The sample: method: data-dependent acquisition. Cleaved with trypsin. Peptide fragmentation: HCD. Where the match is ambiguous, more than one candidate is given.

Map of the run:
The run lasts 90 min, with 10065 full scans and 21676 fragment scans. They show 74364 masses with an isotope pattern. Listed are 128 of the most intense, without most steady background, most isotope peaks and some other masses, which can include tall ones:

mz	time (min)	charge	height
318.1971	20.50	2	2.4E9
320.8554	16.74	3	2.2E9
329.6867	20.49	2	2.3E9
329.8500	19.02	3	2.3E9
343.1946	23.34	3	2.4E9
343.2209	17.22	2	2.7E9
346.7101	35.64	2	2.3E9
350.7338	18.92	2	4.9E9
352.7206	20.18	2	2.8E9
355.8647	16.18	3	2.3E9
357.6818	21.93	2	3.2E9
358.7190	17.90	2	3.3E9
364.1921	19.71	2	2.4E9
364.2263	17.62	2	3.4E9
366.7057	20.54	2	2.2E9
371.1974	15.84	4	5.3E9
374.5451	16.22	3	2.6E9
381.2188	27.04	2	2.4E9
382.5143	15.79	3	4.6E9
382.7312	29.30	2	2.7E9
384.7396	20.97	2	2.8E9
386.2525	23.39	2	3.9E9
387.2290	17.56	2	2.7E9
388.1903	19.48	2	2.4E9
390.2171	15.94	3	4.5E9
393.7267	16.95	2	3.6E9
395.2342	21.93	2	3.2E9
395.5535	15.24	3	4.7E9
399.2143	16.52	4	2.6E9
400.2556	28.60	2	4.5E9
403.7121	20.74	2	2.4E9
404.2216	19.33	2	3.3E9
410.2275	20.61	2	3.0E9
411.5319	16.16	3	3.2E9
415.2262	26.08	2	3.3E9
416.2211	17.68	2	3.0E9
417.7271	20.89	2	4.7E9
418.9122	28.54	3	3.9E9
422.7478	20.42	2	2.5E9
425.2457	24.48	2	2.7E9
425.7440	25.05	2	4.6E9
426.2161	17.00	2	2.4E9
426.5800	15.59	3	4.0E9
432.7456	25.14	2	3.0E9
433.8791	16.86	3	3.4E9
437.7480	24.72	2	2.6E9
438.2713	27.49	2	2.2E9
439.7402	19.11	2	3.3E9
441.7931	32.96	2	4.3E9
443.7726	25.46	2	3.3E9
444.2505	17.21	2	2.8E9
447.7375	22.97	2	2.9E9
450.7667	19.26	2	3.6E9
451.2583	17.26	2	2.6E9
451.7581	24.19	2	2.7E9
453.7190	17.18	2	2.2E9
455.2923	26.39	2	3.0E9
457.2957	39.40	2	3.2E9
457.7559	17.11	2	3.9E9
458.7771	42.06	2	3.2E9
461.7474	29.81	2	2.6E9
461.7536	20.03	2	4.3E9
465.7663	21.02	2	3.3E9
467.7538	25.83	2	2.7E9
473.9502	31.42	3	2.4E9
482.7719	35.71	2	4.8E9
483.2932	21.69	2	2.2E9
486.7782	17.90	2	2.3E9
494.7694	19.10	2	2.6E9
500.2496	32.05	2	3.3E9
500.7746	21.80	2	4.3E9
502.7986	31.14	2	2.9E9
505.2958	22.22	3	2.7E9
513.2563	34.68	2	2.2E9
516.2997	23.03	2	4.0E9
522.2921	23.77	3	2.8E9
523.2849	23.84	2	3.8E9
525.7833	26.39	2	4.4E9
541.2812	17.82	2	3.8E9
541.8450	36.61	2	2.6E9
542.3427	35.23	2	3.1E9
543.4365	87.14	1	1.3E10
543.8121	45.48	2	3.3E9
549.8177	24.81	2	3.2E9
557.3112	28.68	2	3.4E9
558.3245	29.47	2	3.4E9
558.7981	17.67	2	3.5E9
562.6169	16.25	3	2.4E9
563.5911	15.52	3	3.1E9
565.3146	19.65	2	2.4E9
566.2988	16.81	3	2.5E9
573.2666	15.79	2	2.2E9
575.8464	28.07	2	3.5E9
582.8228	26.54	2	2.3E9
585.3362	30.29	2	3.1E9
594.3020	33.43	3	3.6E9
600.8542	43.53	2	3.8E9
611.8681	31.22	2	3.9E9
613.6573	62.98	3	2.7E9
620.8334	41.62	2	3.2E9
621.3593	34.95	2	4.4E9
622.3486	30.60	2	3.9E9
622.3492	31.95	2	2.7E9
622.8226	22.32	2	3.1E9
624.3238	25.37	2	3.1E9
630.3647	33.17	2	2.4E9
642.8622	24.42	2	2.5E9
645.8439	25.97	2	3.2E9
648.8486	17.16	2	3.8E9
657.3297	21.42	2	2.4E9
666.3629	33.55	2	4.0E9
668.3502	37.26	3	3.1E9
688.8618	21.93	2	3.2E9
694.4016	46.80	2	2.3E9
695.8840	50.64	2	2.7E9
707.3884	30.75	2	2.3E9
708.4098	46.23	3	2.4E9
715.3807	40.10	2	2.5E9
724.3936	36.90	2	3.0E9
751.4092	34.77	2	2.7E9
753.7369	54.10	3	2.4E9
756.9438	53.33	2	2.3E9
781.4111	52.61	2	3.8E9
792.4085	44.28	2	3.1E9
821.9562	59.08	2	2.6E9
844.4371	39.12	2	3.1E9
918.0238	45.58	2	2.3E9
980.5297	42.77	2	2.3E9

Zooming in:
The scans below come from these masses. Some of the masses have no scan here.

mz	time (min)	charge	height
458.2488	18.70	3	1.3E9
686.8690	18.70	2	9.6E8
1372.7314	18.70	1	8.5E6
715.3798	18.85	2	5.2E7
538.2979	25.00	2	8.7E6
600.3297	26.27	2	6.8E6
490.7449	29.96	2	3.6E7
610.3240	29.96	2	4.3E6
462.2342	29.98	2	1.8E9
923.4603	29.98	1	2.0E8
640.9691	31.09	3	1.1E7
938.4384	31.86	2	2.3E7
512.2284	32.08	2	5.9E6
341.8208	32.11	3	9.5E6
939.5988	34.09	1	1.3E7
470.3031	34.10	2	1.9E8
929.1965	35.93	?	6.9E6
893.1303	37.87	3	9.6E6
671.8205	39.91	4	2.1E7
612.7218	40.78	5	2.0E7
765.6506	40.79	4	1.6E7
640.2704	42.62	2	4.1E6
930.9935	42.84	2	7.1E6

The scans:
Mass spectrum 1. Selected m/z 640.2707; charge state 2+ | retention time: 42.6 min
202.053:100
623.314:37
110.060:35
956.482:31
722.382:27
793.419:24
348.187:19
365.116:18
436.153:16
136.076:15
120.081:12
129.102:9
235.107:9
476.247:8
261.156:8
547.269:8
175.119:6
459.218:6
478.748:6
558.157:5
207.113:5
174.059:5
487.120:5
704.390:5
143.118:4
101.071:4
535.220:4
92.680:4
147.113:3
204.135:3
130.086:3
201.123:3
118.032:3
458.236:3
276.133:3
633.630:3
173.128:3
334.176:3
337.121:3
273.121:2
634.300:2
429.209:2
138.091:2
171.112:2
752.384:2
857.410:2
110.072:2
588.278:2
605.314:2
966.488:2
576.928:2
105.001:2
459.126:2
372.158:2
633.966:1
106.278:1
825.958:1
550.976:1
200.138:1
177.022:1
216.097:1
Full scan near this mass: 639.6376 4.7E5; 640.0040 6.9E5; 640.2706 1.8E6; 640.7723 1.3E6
Proposed sequence: not identified

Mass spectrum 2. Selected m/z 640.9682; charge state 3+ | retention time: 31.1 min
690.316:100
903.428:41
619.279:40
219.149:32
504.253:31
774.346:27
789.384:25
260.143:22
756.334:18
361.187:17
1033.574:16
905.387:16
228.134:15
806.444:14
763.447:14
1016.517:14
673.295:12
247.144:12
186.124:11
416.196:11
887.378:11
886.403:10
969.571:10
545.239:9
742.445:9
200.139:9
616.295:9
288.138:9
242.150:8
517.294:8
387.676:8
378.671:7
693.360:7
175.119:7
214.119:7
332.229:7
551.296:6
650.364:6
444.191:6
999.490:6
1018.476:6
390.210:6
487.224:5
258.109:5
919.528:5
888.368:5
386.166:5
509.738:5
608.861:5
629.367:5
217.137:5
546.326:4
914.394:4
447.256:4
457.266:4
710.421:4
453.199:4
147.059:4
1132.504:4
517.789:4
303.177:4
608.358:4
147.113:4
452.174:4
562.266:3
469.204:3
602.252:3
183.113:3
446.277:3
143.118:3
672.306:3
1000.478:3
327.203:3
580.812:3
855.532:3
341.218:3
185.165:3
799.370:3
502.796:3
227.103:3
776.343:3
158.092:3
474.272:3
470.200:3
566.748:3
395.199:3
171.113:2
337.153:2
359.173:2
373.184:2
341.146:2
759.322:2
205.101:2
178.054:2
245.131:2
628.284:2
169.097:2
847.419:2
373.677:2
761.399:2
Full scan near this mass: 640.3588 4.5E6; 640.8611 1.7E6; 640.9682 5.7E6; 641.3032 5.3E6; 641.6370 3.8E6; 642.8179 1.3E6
Proposed sequence: (+43.01)-MIQEQTMLNVADNSGAR (0.60); alternatively something else (0.40)
Annotation: {"690.316": "y(7)", "903.428": "y(9)", "619.279": "y(6)", "504.253": "y(5)", "774.346": "b(6)", "789.384": "y(8)", "260.143": "a(2)", "756.334": "b(6)-H2O", "905.387": "b(7)", "228.134": "int LN", "1016.517": "y(10)", "673.295": "b(5)", "186.124": "int NV-CO", "416.196": "b(3)", "887.378": "b(7)-H2O", "886.403": "y(9)-NH3", "545.239": "b(4)", "200.139": "int LN-CO", "616.295": "y(12)-NH3++", "288.138": "b(2)", "242.150": "int IQ", "175.119": "y(1)", "214.119": "int NV", "999.490": "y(10)-NH3", "1018.476": "b(8)", "390.210": "y(4)", "487.224": "y(5)-NH3", "258.109": "int QE", "386.166": "int QEQ", "217.137": "int ML-CO", "147.059": "a(1)", "1132.504": "b(9)", "303.177": "y(3)", "602.252": "y(6)-NH3", "143.118": "int VA-CO", "672.306": "y(7)-H2O", "327.203": "int LNV", "158.092": "y(1)-NH3", "395.199": "y(8)++", "171.113": "int VA", "359.173": "int MLN", "373.184": "y(4)-NH3", "245.131": "int ML"}

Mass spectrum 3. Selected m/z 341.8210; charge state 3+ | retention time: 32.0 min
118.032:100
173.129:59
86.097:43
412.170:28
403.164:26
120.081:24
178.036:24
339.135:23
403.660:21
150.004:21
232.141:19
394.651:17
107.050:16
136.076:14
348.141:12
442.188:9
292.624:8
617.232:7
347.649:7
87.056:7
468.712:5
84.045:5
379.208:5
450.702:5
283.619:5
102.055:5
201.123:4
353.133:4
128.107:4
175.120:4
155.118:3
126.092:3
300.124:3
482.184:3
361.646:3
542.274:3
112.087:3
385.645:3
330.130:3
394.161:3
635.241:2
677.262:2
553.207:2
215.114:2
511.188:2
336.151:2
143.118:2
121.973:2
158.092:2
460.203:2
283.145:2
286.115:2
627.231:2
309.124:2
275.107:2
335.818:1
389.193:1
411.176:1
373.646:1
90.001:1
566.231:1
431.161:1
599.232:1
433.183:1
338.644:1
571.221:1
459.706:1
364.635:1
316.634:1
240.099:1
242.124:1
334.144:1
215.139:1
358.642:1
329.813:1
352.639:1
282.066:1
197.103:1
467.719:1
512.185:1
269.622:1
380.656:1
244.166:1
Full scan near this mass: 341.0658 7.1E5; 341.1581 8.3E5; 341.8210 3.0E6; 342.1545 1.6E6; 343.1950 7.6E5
Proposed sequence: SLEQYFGR and an aluminium ion in place of three protons (+23.958 Da), position not fixed by the fragments (0.90)
Annotation: {"173.129": "a(2)", "86.097": "L/I immonium", "412.170": "y(6)++", "403.164": "y(6)-H2O++", "120.081": "F immonium", "403.660": "y(6)-NH3++", "232.141": "y(2)", "136.076": "Y immonium", "468.712": "y(7)++", "84.045": "Q-NH3 immonium", "379.208": "y(3)", "201.123": "b(2)", "175.120": "y(1)", "482.184": "b(4)", "542.274": "y(4)", "112.087": "R-NH3 immonium", "215.114": "y(2)-NH3", "158.092": "y(1)-NH3", "460.203": "y(7)-NH3++", "627.231": "b(5)-H2O", "335.818": "precursor-H2O+++", "459.706": "y(7)-H2O++", "282.066": "int E(+23.96)Q"}

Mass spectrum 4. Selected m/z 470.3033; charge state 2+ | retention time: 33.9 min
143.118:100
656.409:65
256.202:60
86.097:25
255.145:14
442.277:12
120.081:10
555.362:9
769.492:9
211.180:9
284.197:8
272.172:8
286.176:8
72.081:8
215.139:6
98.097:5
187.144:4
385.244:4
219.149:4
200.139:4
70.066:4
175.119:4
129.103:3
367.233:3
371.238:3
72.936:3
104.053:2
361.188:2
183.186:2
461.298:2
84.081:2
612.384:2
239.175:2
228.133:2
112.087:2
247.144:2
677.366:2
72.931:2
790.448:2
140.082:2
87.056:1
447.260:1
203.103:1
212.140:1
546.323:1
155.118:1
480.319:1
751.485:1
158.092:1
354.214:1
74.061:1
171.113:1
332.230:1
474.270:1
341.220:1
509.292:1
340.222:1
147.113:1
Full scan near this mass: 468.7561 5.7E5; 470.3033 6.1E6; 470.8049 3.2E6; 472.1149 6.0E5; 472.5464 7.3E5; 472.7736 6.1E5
Proposed sequence: (+57.02)-LITIAVPR (0.90)
Annotation: {"143.118": "a(1)", "656.409": "y(6)", "256.202": "a(2)", "86.097": "L/I immonium", "255.145": "y(2)-NH3", "442.277": "y(4)", "555.362": "y(5)", "769.492": "y(7)", "284.197": "b(2)", "272.172": "y(2)", "286.176": "int TIA", "72.081": "V immonium", "215.139": "int IT", "187.144": "int IT-CO", "385.244": "b(3)", "70.066": "P immonium", "175.119": "y(1)", "367.233": "b(3)-H2O", "371.238": "y(3)", "461.298": "precursor-H2O++", "112.087": "R-NH3 immonium", "480.319": "b(4)-H2O", "751.485": "y(7)-H2O", "158.092": "y(1)-NH3", "354.214": "y(3)-NH3", "74.061": "T immonium", "171.113": "b(1)"}

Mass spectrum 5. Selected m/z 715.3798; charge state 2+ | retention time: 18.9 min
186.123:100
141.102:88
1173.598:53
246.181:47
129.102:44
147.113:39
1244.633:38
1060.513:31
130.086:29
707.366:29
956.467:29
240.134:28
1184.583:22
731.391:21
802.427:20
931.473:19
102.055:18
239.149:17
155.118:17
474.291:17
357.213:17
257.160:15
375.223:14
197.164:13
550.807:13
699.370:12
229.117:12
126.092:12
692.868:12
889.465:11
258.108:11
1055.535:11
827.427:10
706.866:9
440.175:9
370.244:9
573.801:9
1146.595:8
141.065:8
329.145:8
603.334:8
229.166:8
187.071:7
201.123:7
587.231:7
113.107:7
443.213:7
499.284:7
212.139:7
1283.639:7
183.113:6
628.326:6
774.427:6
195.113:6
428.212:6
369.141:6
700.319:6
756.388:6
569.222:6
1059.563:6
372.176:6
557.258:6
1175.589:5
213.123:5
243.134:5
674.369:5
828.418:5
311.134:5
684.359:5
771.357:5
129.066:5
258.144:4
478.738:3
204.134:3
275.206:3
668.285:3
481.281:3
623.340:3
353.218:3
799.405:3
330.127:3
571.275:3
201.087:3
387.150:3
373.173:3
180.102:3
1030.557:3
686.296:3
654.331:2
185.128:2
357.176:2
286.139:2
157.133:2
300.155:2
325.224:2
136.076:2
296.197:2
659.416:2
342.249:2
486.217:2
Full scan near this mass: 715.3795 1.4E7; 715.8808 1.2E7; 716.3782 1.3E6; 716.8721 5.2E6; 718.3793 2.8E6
Proposed sequence: K(+57.02)ALEEAGAEVEVK (0.65); alternatively (+57.02)-KALEEAGAEVEVK (0.25)
Annotation (top candidate): {"1173.598": "y(11)", "246.181": "y(2)", "129.102": "y(1)-H2O", "147.113": "y(1)", "1244.633": "y(12)", "1060.513": "y(10)", "130.086": "y(1)-NH3", "956.467": "b(9)", "240.134": "b(2)-NH3", "1184.583": "b(11)", "731.391": "y(7)", "802.427": "y(8)", "931.473": "y(9)", "102.055": "E immonium", "239.149": "b(2)-H2O", "474.291": "y(4)", "357.213": "y(3)-H2O", "257.160": "b(2)", "375.223": "y(3)", "699.370": "b(6)", "229.117": "int EV", "258.108": "int EAG", "1055.535": "b(10)", "827.427": "b(8)", "706.866": "precursor-NH3++", "370.244": "b(3)", "329.145": "int EAGA", "603.334": "y(5)", "229.166": "a(2)", "201.123": "int EV-CO", "443.213": "int ALEE", "499.284": "b(4)", "1283.639": "b(12)", "628.326": "b(5)", "756.388": "b(7)", "372.176": "int LEE", "243.134": "int LE", "674.369": "y(6)", "129.066": "int AG", "478.738": "b(9)++", "481.281": "b(4)-H2O", "353.218": "b(3)-NH3", "330.127": "int EEA", "201.087": "int EA", "387.150": "int EEAG", "185.128": "int AL", "357.176": "int GAEV", "157.133": "int AL-CO", "300.155": "int AEV", "342.249": "a(3)"}

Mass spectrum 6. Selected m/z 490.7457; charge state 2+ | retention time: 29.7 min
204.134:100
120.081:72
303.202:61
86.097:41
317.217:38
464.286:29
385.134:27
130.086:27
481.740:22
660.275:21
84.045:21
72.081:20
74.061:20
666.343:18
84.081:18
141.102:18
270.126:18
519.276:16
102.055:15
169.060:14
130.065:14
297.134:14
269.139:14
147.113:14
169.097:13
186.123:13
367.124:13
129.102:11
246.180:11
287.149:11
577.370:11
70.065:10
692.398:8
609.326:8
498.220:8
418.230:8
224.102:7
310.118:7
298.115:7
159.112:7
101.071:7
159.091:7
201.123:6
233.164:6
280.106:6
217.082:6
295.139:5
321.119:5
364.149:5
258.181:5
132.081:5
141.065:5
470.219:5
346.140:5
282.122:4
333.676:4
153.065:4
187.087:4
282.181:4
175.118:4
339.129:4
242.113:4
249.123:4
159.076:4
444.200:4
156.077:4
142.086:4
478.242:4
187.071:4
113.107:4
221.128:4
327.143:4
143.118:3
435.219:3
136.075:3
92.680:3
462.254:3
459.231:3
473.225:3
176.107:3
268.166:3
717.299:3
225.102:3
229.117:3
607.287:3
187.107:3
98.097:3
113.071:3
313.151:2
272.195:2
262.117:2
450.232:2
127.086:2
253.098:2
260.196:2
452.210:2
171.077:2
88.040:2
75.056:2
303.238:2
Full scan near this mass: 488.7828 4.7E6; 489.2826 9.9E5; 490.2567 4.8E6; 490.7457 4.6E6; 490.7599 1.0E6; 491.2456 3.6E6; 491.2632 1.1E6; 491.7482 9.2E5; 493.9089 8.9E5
Proposed sequence: QWFTDVK(+57.02) (0.60); alternatively QWFTD(+57.02)VK (0.10); alternatively something else (0.30)
Annotation (top candidate): {"204.134": "y(1)", "120.081": "F immonium", "303.202": "y(2)", "481.740": "precursor-H2O++", "660.275": "b(5)-H2O", "84.045": "Q-NH3 immonium", "72.081": "V immonium", "74.061": "T immonium", "666.343": "y(5)", "519.276": "y(4)", "297.134": "b(2)-H2O", "186.123": "y(1)-H2O", "287.149": "a(2)", "418.230": "y(3)", "298.115": "b(2)-NH3", "101.071": "a(1)", "159.091": "W immonium", "364.149": "int FTD", "346.140": "int FTD-H2O", "333.676": "y(5)++", "444.200": "b(3)-H2O", "187.107": "y(1)-NH3", "88.040": "D immonium"}

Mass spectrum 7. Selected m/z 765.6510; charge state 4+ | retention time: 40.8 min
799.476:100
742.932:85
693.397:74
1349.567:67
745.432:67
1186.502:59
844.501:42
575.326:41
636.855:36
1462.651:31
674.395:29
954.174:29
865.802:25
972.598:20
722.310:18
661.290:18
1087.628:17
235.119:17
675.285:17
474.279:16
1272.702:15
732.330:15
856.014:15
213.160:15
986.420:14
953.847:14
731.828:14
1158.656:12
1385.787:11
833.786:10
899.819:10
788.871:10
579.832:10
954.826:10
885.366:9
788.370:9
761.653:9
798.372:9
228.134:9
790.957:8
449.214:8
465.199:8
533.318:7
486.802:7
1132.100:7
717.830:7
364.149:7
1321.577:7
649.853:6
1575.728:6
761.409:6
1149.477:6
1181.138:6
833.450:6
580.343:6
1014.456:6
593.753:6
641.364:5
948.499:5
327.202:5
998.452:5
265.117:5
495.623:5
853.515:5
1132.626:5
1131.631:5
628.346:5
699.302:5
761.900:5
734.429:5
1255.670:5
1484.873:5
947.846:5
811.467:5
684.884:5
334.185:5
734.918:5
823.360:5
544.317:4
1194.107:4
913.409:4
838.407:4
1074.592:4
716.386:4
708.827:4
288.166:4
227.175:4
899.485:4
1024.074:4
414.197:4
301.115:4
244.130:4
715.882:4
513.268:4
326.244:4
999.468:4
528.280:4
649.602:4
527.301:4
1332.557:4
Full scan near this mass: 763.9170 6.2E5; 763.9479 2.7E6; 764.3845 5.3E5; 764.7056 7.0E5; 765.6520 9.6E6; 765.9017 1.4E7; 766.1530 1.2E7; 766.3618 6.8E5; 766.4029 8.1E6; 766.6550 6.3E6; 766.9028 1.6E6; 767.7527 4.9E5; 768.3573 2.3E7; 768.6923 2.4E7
Proposed sequence: AEYTPHVDTGDYIIVLNADKVAVTGNKR (0.99)
Annotation: {"799.476": "y(15)++", "742.932": "y(14)++", "693.397": "y(13)++", "1349.567": "b(12)", "745.432": "y(7)", "1186.502": "b(11)", "844.501": "y(8)", "575.326": "y(5)", "636.855": "y(12)++", "1462.651": "b(13)", "674.395": "y(6)", "954.174": "y(26)+++ isotope", "865.802": "y(24)+++", "972.598": "y(9)", "1087.628": "y(10)", "235.119": "int PH", "675.285": "b(12)++", "474.279": "y(4)", "1272.702": "y(12)", "732.330": "b(13)++ isotope", "856.014": "y(16)++", "213.160": "int IV", "953.847": "y(26)+++", "731.828": "b(13)++", "1158.656": "y(11)", "1385.787": "y(13)", "833.786": "y(23)+++ isotope", "899.819": "y(25)+++ isotope", "788.871": "b(14)++ isotope", "579.832": "y(11)++", "788.370": "b(14)++", "798.372": "b(7)", "228.134": "int LN", "790.957": "y(15)-NH3++", "449.214": "int PHVD", "465.199": "b(4)", "533.318": "y(15)+++", "486.802": "y(9)++", "364.149": "b(3)", "1321.577": "a(12)", "1575.728": "b(14)", "1181.138": "y(22)++", "833.450": "y(23)+++", "1014.456": "b(9)", "593.753": "b(11)++", "327.202": "int VLN", "265.117": "int YT", "495.623": "y(14)+++", "628.346": "y(12)-NH3++", "1255.670": "y(12)-NH3", "684.884": "y(13)-NH3++", "334.185": "int PHV", "544.317": "y(10)++", "913.409": "b(8)", "288.166": "y(5)++", "227.175": "int II", "899.485": "y(25)+++", "414.197": "int LNAD", "301.115": "int NAD", "244.130": "int DK", "326.244": "int IIV"}

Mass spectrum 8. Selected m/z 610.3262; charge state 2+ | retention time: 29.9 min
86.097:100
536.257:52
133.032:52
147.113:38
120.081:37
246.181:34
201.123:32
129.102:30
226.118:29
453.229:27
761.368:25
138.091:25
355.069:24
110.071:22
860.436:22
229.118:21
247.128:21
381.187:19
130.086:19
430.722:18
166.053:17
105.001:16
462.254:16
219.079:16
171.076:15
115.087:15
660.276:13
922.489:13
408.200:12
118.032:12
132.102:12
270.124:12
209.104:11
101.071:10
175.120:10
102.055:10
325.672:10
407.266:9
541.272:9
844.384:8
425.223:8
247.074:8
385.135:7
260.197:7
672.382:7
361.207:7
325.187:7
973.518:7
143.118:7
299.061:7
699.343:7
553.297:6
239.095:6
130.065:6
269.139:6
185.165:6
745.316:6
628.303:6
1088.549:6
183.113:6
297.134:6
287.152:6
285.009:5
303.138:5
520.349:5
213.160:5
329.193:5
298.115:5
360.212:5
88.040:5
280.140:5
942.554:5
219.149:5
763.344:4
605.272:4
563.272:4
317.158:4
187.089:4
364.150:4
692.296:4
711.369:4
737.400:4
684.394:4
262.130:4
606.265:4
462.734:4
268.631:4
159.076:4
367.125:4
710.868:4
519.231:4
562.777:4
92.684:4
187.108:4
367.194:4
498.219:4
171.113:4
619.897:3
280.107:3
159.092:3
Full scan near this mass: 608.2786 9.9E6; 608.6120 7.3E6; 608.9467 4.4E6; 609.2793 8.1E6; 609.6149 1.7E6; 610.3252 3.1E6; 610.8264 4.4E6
Proposed sequence: HAAQQPQVLDI (0.99)
Annotation: {"86.097": "L/I immonium", "536.257": "b(5)", "761.368": "b(7)", "110.071": "H immonium", "860.436": "b(8)", "229.118": "y(2)-H2O", "247.128": "y(2)", "381.187": "b(7)++", "430.722": "b(8)++", "922.489": "y(8)-H2O", "408.200": "b(4)", "132.102": "y(1)", "209.104": "b(2)", "101.071": "Q immonium", "325.187": "int PQV", "973.518": "b(9)", "553.297": "int PQVLD", "1088.549": "b(10)", "360.212": "y(3)", "88.040": "D immonium", "280.140": "b(3)", "317.158": "b(6)++", "684.394": "y(6)", "262.130": "b(3)-H2O", "268.631": "b(5)++", "519.231": "b(5)-NH3"}

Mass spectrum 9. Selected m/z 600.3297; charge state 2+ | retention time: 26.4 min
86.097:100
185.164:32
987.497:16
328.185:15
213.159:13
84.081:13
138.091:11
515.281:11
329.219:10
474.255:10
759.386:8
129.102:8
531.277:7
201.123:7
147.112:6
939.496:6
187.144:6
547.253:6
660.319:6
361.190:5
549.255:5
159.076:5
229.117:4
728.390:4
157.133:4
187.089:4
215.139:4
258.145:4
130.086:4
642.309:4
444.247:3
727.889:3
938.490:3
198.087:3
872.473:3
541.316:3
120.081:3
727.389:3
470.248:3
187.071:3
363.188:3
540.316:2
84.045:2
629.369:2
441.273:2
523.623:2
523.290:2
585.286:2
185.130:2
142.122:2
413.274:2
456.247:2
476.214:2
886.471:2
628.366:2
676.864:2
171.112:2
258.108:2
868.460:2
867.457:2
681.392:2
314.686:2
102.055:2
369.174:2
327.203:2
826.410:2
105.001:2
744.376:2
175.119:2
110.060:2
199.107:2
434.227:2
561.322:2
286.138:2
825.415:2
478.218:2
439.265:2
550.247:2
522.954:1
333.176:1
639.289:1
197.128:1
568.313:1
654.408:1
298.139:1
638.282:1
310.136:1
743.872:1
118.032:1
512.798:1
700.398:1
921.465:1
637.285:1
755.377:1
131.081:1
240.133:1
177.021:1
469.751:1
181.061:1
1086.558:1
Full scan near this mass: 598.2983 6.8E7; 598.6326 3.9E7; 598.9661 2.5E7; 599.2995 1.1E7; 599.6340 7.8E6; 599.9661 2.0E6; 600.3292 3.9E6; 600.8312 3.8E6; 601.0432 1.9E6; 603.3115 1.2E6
Proposed sequence: no confident match

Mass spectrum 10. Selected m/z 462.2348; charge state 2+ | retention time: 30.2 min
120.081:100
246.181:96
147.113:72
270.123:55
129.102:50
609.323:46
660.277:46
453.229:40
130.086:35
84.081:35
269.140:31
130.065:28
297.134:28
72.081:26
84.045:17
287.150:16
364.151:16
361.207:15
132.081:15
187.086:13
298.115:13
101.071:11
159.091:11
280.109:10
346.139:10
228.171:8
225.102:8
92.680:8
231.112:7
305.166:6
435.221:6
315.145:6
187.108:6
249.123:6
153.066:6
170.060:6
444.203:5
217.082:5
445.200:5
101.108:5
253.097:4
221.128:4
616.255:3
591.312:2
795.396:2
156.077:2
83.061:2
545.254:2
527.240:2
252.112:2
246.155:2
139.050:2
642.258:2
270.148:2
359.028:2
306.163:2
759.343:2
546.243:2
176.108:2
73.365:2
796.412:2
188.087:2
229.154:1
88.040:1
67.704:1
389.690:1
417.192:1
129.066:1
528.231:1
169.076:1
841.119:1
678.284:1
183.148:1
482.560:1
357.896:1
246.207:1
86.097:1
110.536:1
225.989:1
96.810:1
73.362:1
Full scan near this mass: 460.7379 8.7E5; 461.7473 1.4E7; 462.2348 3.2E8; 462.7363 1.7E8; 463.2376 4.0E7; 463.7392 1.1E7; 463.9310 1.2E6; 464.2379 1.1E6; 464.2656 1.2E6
Proposed sequence: QWFTDVK (0.99)
Annotation: {"120.081": "F immonium", "246.181": "y(2)", "147.113": "y(1)", "129.102": "y(1)-H2O", "609.323": "y(5)", "660.277": "b(5)-H2O", "453.229": "precursor-H2O++", "130.086": "y(1)-NH3", "84.081": "K-NH3 immonium", "297.134": "b(2)-H2O", "72.081": "V immonium", "84.045": "Q-NH3 immonium", "287.150": "a(2)", "364.151": "int FTD", "361.207": "y(3)", "298.115": "b(2)-NH3", "101.071": "a(1)", "159.091": "W immonium", "346.139": "int FTD-H2O", "228.171": "y(2)-H2O", "231.112": "int FT-H2O", "305.166": "y(5)++", "315.145": "b(2)", "249.123": "int FT", "444.203": "b(3)-H2O", "217.082": "int TD", "101.108": "K immonium", "221.128": "int FT-CO", "591.312": "y(5)-H2O", "795.396": "y(6)", "545.254": "b(4)-H2O", "759.343": "b(6)-H2O", "229.154": "y(2)-NH3", "88.040": "D immonium", "389.690": "y(6)-NH3++", "678.284": "b(5)"}

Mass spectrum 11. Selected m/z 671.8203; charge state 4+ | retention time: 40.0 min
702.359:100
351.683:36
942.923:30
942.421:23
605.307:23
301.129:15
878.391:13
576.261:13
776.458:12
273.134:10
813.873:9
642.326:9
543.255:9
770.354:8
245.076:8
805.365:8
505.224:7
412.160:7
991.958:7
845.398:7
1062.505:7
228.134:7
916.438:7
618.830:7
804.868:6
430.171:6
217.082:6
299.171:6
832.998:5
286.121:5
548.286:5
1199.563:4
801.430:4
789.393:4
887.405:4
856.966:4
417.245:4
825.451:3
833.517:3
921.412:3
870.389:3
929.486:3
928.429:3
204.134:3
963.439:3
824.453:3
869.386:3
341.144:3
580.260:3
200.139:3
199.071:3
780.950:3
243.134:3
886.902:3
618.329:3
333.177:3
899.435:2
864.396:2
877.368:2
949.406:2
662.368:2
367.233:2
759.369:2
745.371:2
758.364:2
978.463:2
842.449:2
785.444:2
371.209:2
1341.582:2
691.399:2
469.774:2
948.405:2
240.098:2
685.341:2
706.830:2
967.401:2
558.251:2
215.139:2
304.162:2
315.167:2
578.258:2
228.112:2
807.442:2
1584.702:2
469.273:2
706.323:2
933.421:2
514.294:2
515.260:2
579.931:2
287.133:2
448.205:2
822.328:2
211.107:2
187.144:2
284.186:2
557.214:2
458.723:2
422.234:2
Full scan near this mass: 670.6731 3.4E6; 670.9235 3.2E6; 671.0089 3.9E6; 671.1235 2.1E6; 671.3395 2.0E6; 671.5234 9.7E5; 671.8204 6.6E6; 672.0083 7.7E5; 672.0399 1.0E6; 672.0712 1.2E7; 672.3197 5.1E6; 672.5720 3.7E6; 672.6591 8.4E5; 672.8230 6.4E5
Proposed sequence: no confident match

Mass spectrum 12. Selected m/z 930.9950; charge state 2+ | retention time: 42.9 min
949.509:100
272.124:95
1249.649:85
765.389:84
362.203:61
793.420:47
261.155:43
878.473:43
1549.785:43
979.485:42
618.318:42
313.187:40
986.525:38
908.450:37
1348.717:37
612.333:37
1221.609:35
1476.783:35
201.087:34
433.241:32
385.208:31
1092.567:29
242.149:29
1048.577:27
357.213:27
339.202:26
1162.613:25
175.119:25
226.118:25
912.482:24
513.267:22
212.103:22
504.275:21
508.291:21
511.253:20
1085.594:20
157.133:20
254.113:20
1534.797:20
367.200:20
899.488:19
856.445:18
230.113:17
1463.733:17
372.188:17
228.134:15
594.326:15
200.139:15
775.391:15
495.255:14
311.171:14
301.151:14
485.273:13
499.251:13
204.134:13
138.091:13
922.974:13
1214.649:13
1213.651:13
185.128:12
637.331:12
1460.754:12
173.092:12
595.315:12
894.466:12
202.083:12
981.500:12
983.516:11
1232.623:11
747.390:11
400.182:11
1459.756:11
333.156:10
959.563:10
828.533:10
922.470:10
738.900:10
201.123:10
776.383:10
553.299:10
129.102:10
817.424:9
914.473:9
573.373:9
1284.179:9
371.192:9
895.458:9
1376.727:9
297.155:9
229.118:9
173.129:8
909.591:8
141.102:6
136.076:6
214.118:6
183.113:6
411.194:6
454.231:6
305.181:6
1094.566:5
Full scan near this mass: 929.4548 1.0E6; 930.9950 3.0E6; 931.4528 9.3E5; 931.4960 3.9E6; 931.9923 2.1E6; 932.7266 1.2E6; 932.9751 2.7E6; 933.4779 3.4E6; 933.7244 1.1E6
Proposed sequence: VNIASYQVSPNDVVSIR (0.90)
Annotation: {"986.525": "y(9)", "175.119": "y(1)", "1085.594": "y(10)", "1534.797": "y(14)", "899.488": "y(8)", "1463.733": "y(13)", "485.273": "b(5)", "922.974": "precursor-NH3++ isotope", "1214.649": "y(11) isotope", "1213.651": "y(11)", "922.470": "precursor-NH3++", "776.383": "b(7)", "573.373": "y(5)", "1376.727": "y(12)", "136.076": "Y immonium", "214.118": "b(2)"}

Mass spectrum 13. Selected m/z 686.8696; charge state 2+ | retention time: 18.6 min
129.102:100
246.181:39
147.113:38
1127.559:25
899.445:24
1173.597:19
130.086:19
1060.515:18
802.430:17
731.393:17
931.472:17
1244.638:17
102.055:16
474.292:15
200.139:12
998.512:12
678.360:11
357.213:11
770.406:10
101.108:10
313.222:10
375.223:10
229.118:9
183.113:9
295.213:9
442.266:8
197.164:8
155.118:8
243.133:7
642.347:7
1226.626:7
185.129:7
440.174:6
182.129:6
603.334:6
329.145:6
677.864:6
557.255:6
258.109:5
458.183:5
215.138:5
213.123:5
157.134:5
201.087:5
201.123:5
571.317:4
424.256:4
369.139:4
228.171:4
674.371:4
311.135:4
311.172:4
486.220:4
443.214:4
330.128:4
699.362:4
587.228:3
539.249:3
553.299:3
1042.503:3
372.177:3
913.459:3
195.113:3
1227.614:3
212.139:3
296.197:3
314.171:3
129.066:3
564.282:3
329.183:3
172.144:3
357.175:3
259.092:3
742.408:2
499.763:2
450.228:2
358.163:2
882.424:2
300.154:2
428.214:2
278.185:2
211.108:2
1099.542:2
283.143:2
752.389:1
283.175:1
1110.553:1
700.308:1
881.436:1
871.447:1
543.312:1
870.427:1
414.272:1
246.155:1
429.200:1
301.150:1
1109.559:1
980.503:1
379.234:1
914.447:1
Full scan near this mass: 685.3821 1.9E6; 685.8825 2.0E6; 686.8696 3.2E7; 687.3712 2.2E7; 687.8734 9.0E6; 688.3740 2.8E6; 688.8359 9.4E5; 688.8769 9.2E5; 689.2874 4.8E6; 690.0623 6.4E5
Proposed sequence: KALEEAGAEVEVK (0.99)
Annotation: {"129.102": "y(1)-H2O", "246.181": "y(2)", "147.113": "y(1)", "1127.559": "b(11)", "899.445": "b(9)", "1173.597": "y(11)", "130.086": "y(1)-NH3", "1060.515": "y(10)", "802.430": "y(8)", "731.393": "y(7)", "931.472": "y(9)", "1244.638": "y(12)", "102.055": "E immonium", "474.292": "y(4)", "200.139": "b(2)", "998.512": "b(10)", "678.360": "precursor-NH3++", "357.213": "y(3)-H2O", "770.406": "b(8)", "101.108": "a(1)", "313.222": "b(3)", "375.223": "y(3)", "229.118": "int EV", "183.113": "b(2)-NH3", "295.213": "b(3)-H2O", "442.266": "b(4)", "243.133": "int LE", "642.347": "b(6)", "1226.626": "b(12)", "185.129": "int AL", "182.129": "b(2)-H2O", "603.334": "y(5)", "329.145": "int EAGA", "677.864": "precursor-H2O++", "258.109": "int EAG", "215.138": "int LE-CO", "157.134": "int AL-CO", "201.087": "int EA", "201.123": "int EV-CO", "424.256": "b(4)-H2O", "228.171": "y(2)-H2O", "674.371": "y(6)", "443.214": "int ALEE", "330.128": "int EEA", "699.362": "b(7)", "553.299": "b(5)-H2O", "1042.503": "y(10)-H2O", "372.177": "int LEE", "913.459": "y(9)-H2O", "1227.614": "y(12)-NH3", "296.197": "b(3)-NH3", "314.171": "int ALE", "129.066": "int AG", "564.282": "b(11)++", "172.144": "a(2)", "357.175": "int GAEV", "259.092": "int EE", "742.408": "a(8)", "499.763": "b(10)++", "450.228": "b(9)++", "358.163": "int EVE", "882.424": "b(9)-NH3", "300.154": "int AEV", "211.108": "int EV-H2O", "752.389": "b(8)-H2O", "881.436": "b(9)-H2O", "871.447": "a(9)", "414.272": "a(4)", "429.200": "int AEVE", "980.503": "b(10)-H2O", "914.447": "y(9)-NH3"}

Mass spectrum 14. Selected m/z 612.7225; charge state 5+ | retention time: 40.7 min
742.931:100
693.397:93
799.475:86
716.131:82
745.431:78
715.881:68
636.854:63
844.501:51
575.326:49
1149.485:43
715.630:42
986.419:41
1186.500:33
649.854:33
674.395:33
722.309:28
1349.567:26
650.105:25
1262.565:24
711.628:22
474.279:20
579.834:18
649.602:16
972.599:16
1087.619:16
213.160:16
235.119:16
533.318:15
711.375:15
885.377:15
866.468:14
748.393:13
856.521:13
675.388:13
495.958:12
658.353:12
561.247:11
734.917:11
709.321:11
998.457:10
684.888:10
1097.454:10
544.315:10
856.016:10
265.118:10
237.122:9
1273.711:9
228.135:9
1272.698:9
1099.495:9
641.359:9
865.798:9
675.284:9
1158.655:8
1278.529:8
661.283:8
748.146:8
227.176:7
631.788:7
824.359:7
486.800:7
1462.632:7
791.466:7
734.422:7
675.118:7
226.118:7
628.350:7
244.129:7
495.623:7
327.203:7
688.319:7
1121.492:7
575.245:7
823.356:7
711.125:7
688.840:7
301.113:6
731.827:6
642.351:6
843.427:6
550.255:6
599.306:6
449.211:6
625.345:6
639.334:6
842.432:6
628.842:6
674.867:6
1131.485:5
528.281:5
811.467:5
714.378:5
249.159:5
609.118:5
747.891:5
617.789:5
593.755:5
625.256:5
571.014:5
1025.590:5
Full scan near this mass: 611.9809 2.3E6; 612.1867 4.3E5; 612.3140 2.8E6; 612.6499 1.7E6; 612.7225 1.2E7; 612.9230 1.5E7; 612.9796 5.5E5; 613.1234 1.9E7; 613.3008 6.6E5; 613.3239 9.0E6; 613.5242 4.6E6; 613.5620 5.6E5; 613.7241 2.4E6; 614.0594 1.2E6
The same neutral mass as scan 7, in a different charge state and at about the same time. The peaks in common include scan 7's y(12)++, y(13)++, y(14)++, y(14)+++, y(15)++, y(15)+++, y(16)++ and y(24)+++.
Proposed sequence: AEYTPHVDTGDYIIVLNADKVAVTGNKR (0.99)
Annotation: {"742.931": "y(14)++", "693.397": "y(13)++", "799.475": "y(15)++", "745.431": "y(7)", "636.854": "y(12)++", "844.501": "y(8)", "575.326": "y(5)", "1186.500": "b(11)", "674.395": "y(6)", "1349.567": "b(12)", "474.279": "y(4)", "579.834": "y(11)++", "972.599": "y(9)", "1087.619": "y(10)", "213.160": "int IV", "235.119": "int PH", "533.318": "y(15)+++", "856.521": "y(16)++ isotope", "495.958": "y(14)+++ isotope", "734.917": "y(14)-NH3++ isotope", "684.888": "y(13)-NH3++", "544.315": "y(10)++", "856.016": "y(16)++", "265.118": "int YT", "237.122": "int YT-CO", "1273.711": "y(12) isotope", "228.135": "int LN", "1272.698": "y(12)", "865.798": "y(24)+++", "675.284": "b(12)++", "1158.655": "y(11)", "227.176": "int II", "486.800": "y(9)++", "734.422": "y(14)-NH3++", "244.129": "int DK", "495.623": "y(14)+++", "327.203": "int VLN", "301.113": "int NAD", "731.827": "b(13)++", "609.118": "precursor-H2O^5", "593.755": "b(11)++", "571.014": "y(16)+++"}

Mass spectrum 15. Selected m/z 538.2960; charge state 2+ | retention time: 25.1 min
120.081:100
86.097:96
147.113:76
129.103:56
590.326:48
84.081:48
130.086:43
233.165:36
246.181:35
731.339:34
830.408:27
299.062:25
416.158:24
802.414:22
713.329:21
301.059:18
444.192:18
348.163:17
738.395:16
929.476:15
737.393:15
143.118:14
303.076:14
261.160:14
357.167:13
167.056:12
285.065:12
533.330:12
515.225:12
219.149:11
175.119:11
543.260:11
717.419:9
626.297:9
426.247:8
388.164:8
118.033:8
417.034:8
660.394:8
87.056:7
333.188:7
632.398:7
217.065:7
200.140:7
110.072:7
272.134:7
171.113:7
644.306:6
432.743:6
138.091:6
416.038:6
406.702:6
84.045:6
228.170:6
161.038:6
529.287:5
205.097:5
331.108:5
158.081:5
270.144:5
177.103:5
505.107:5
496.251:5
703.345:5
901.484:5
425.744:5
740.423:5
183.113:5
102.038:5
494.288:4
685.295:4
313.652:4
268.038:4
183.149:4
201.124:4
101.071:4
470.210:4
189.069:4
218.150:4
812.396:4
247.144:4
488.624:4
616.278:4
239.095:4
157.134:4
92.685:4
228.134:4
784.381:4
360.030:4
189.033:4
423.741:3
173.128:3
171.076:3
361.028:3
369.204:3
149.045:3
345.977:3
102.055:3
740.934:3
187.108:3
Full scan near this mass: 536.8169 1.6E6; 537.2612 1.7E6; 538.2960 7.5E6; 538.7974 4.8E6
Proposed sequence: M(+15.99)S(-18.01)NLVTSVVK (0.85); alternatively something else (0.15)
Annotation: {"86.097": "L/I immonium", "147.113": "y(1)", "129.103": "y(1)-H2O", "84.081": "K-NH3 immonium", "130.086": "y(1)-NH3", "246.181": "y(2)", "731.339": "b(7)", "830.408": "b(8)", "802.414": "a(8)", "713.329": "b(7)-H2O", "444.192": "b(4)", "929.476": "b(9)", "533.330": "y(5)", "543.260": "b(5)", "626.297": "b(6)-H2O", "87.056": "N immonium", "632.398": "y(6)", "217.065": "b(2)", "644.306": "b(6)", "228.170": "y(2)-H2O", "529.287": "precursor-H2O++", "331.108": "b(3)", "703.345": "a(7)", "901.484": "a(9)", "189.069": "a(2)", "812.396": "b(8)-H2O"}

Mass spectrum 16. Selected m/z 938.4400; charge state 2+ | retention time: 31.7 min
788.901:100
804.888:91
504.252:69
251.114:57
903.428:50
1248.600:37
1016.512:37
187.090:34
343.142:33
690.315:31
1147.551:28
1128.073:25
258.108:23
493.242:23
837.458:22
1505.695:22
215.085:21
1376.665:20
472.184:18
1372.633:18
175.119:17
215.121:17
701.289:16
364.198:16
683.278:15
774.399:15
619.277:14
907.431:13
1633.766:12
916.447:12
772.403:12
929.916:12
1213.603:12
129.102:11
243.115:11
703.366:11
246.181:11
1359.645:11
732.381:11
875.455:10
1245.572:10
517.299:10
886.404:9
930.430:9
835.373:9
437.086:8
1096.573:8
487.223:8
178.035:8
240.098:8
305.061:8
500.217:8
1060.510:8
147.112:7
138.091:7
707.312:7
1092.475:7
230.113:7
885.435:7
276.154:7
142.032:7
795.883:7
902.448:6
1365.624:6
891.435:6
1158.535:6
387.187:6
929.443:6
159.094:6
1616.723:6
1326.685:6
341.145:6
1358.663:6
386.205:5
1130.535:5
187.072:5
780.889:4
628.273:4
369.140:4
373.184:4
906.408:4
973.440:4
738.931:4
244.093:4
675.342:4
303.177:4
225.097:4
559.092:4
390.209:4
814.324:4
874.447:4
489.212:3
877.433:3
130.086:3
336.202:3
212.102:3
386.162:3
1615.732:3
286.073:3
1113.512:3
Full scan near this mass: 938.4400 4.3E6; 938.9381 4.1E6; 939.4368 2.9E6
Proposed sequence: unidentified

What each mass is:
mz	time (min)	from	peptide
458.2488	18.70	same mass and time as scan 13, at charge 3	KALEEAGAEVEVK
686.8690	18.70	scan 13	KALEEAGAEVEVK
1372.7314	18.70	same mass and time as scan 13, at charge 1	KALEEAGAEVEVK
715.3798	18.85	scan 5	K(+57.02)ALEEAGAEVEVK (site uncertain)
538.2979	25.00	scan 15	M(+15.99)S(-18.01)NLVTSVVK
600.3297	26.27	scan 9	unknown
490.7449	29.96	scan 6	QWFTDVK(+57.02) (uncertain)
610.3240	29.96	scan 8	HAAQQPQVLDI
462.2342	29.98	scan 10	QWFTDVK
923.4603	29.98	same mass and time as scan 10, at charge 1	QWFTDVK
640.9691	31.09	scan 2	(+43.01)-MIQEQTMLNVADNSGAR (uncertain)
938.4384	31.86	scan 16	unknown
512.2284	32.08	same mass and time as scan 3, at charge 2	SLEQYFGR + an aluminium ion in place of three protons (+23.958 Da) (site open)
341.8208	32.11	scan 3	SLEQYFGR and an aluminium ion in place of three protons (+23.958 Da), position not fixed by the fragments
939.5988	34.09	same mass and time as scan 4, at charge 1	(+57.02)-LITIAVPR
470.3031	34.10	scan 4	(+57.02)-LITIAVPR
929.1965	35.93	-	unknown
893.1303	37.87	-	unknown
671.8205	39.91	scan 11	unknown
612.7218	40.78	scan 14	AEYTPHVDTGDYIIVLNADKVAVTGNKR
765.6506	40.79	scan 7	AEYTPHVDTGDYIIVLNADKVAVTGNKR
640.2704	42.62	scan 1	unknown
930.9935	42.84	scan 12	VNIASYQVSPNDVVSIR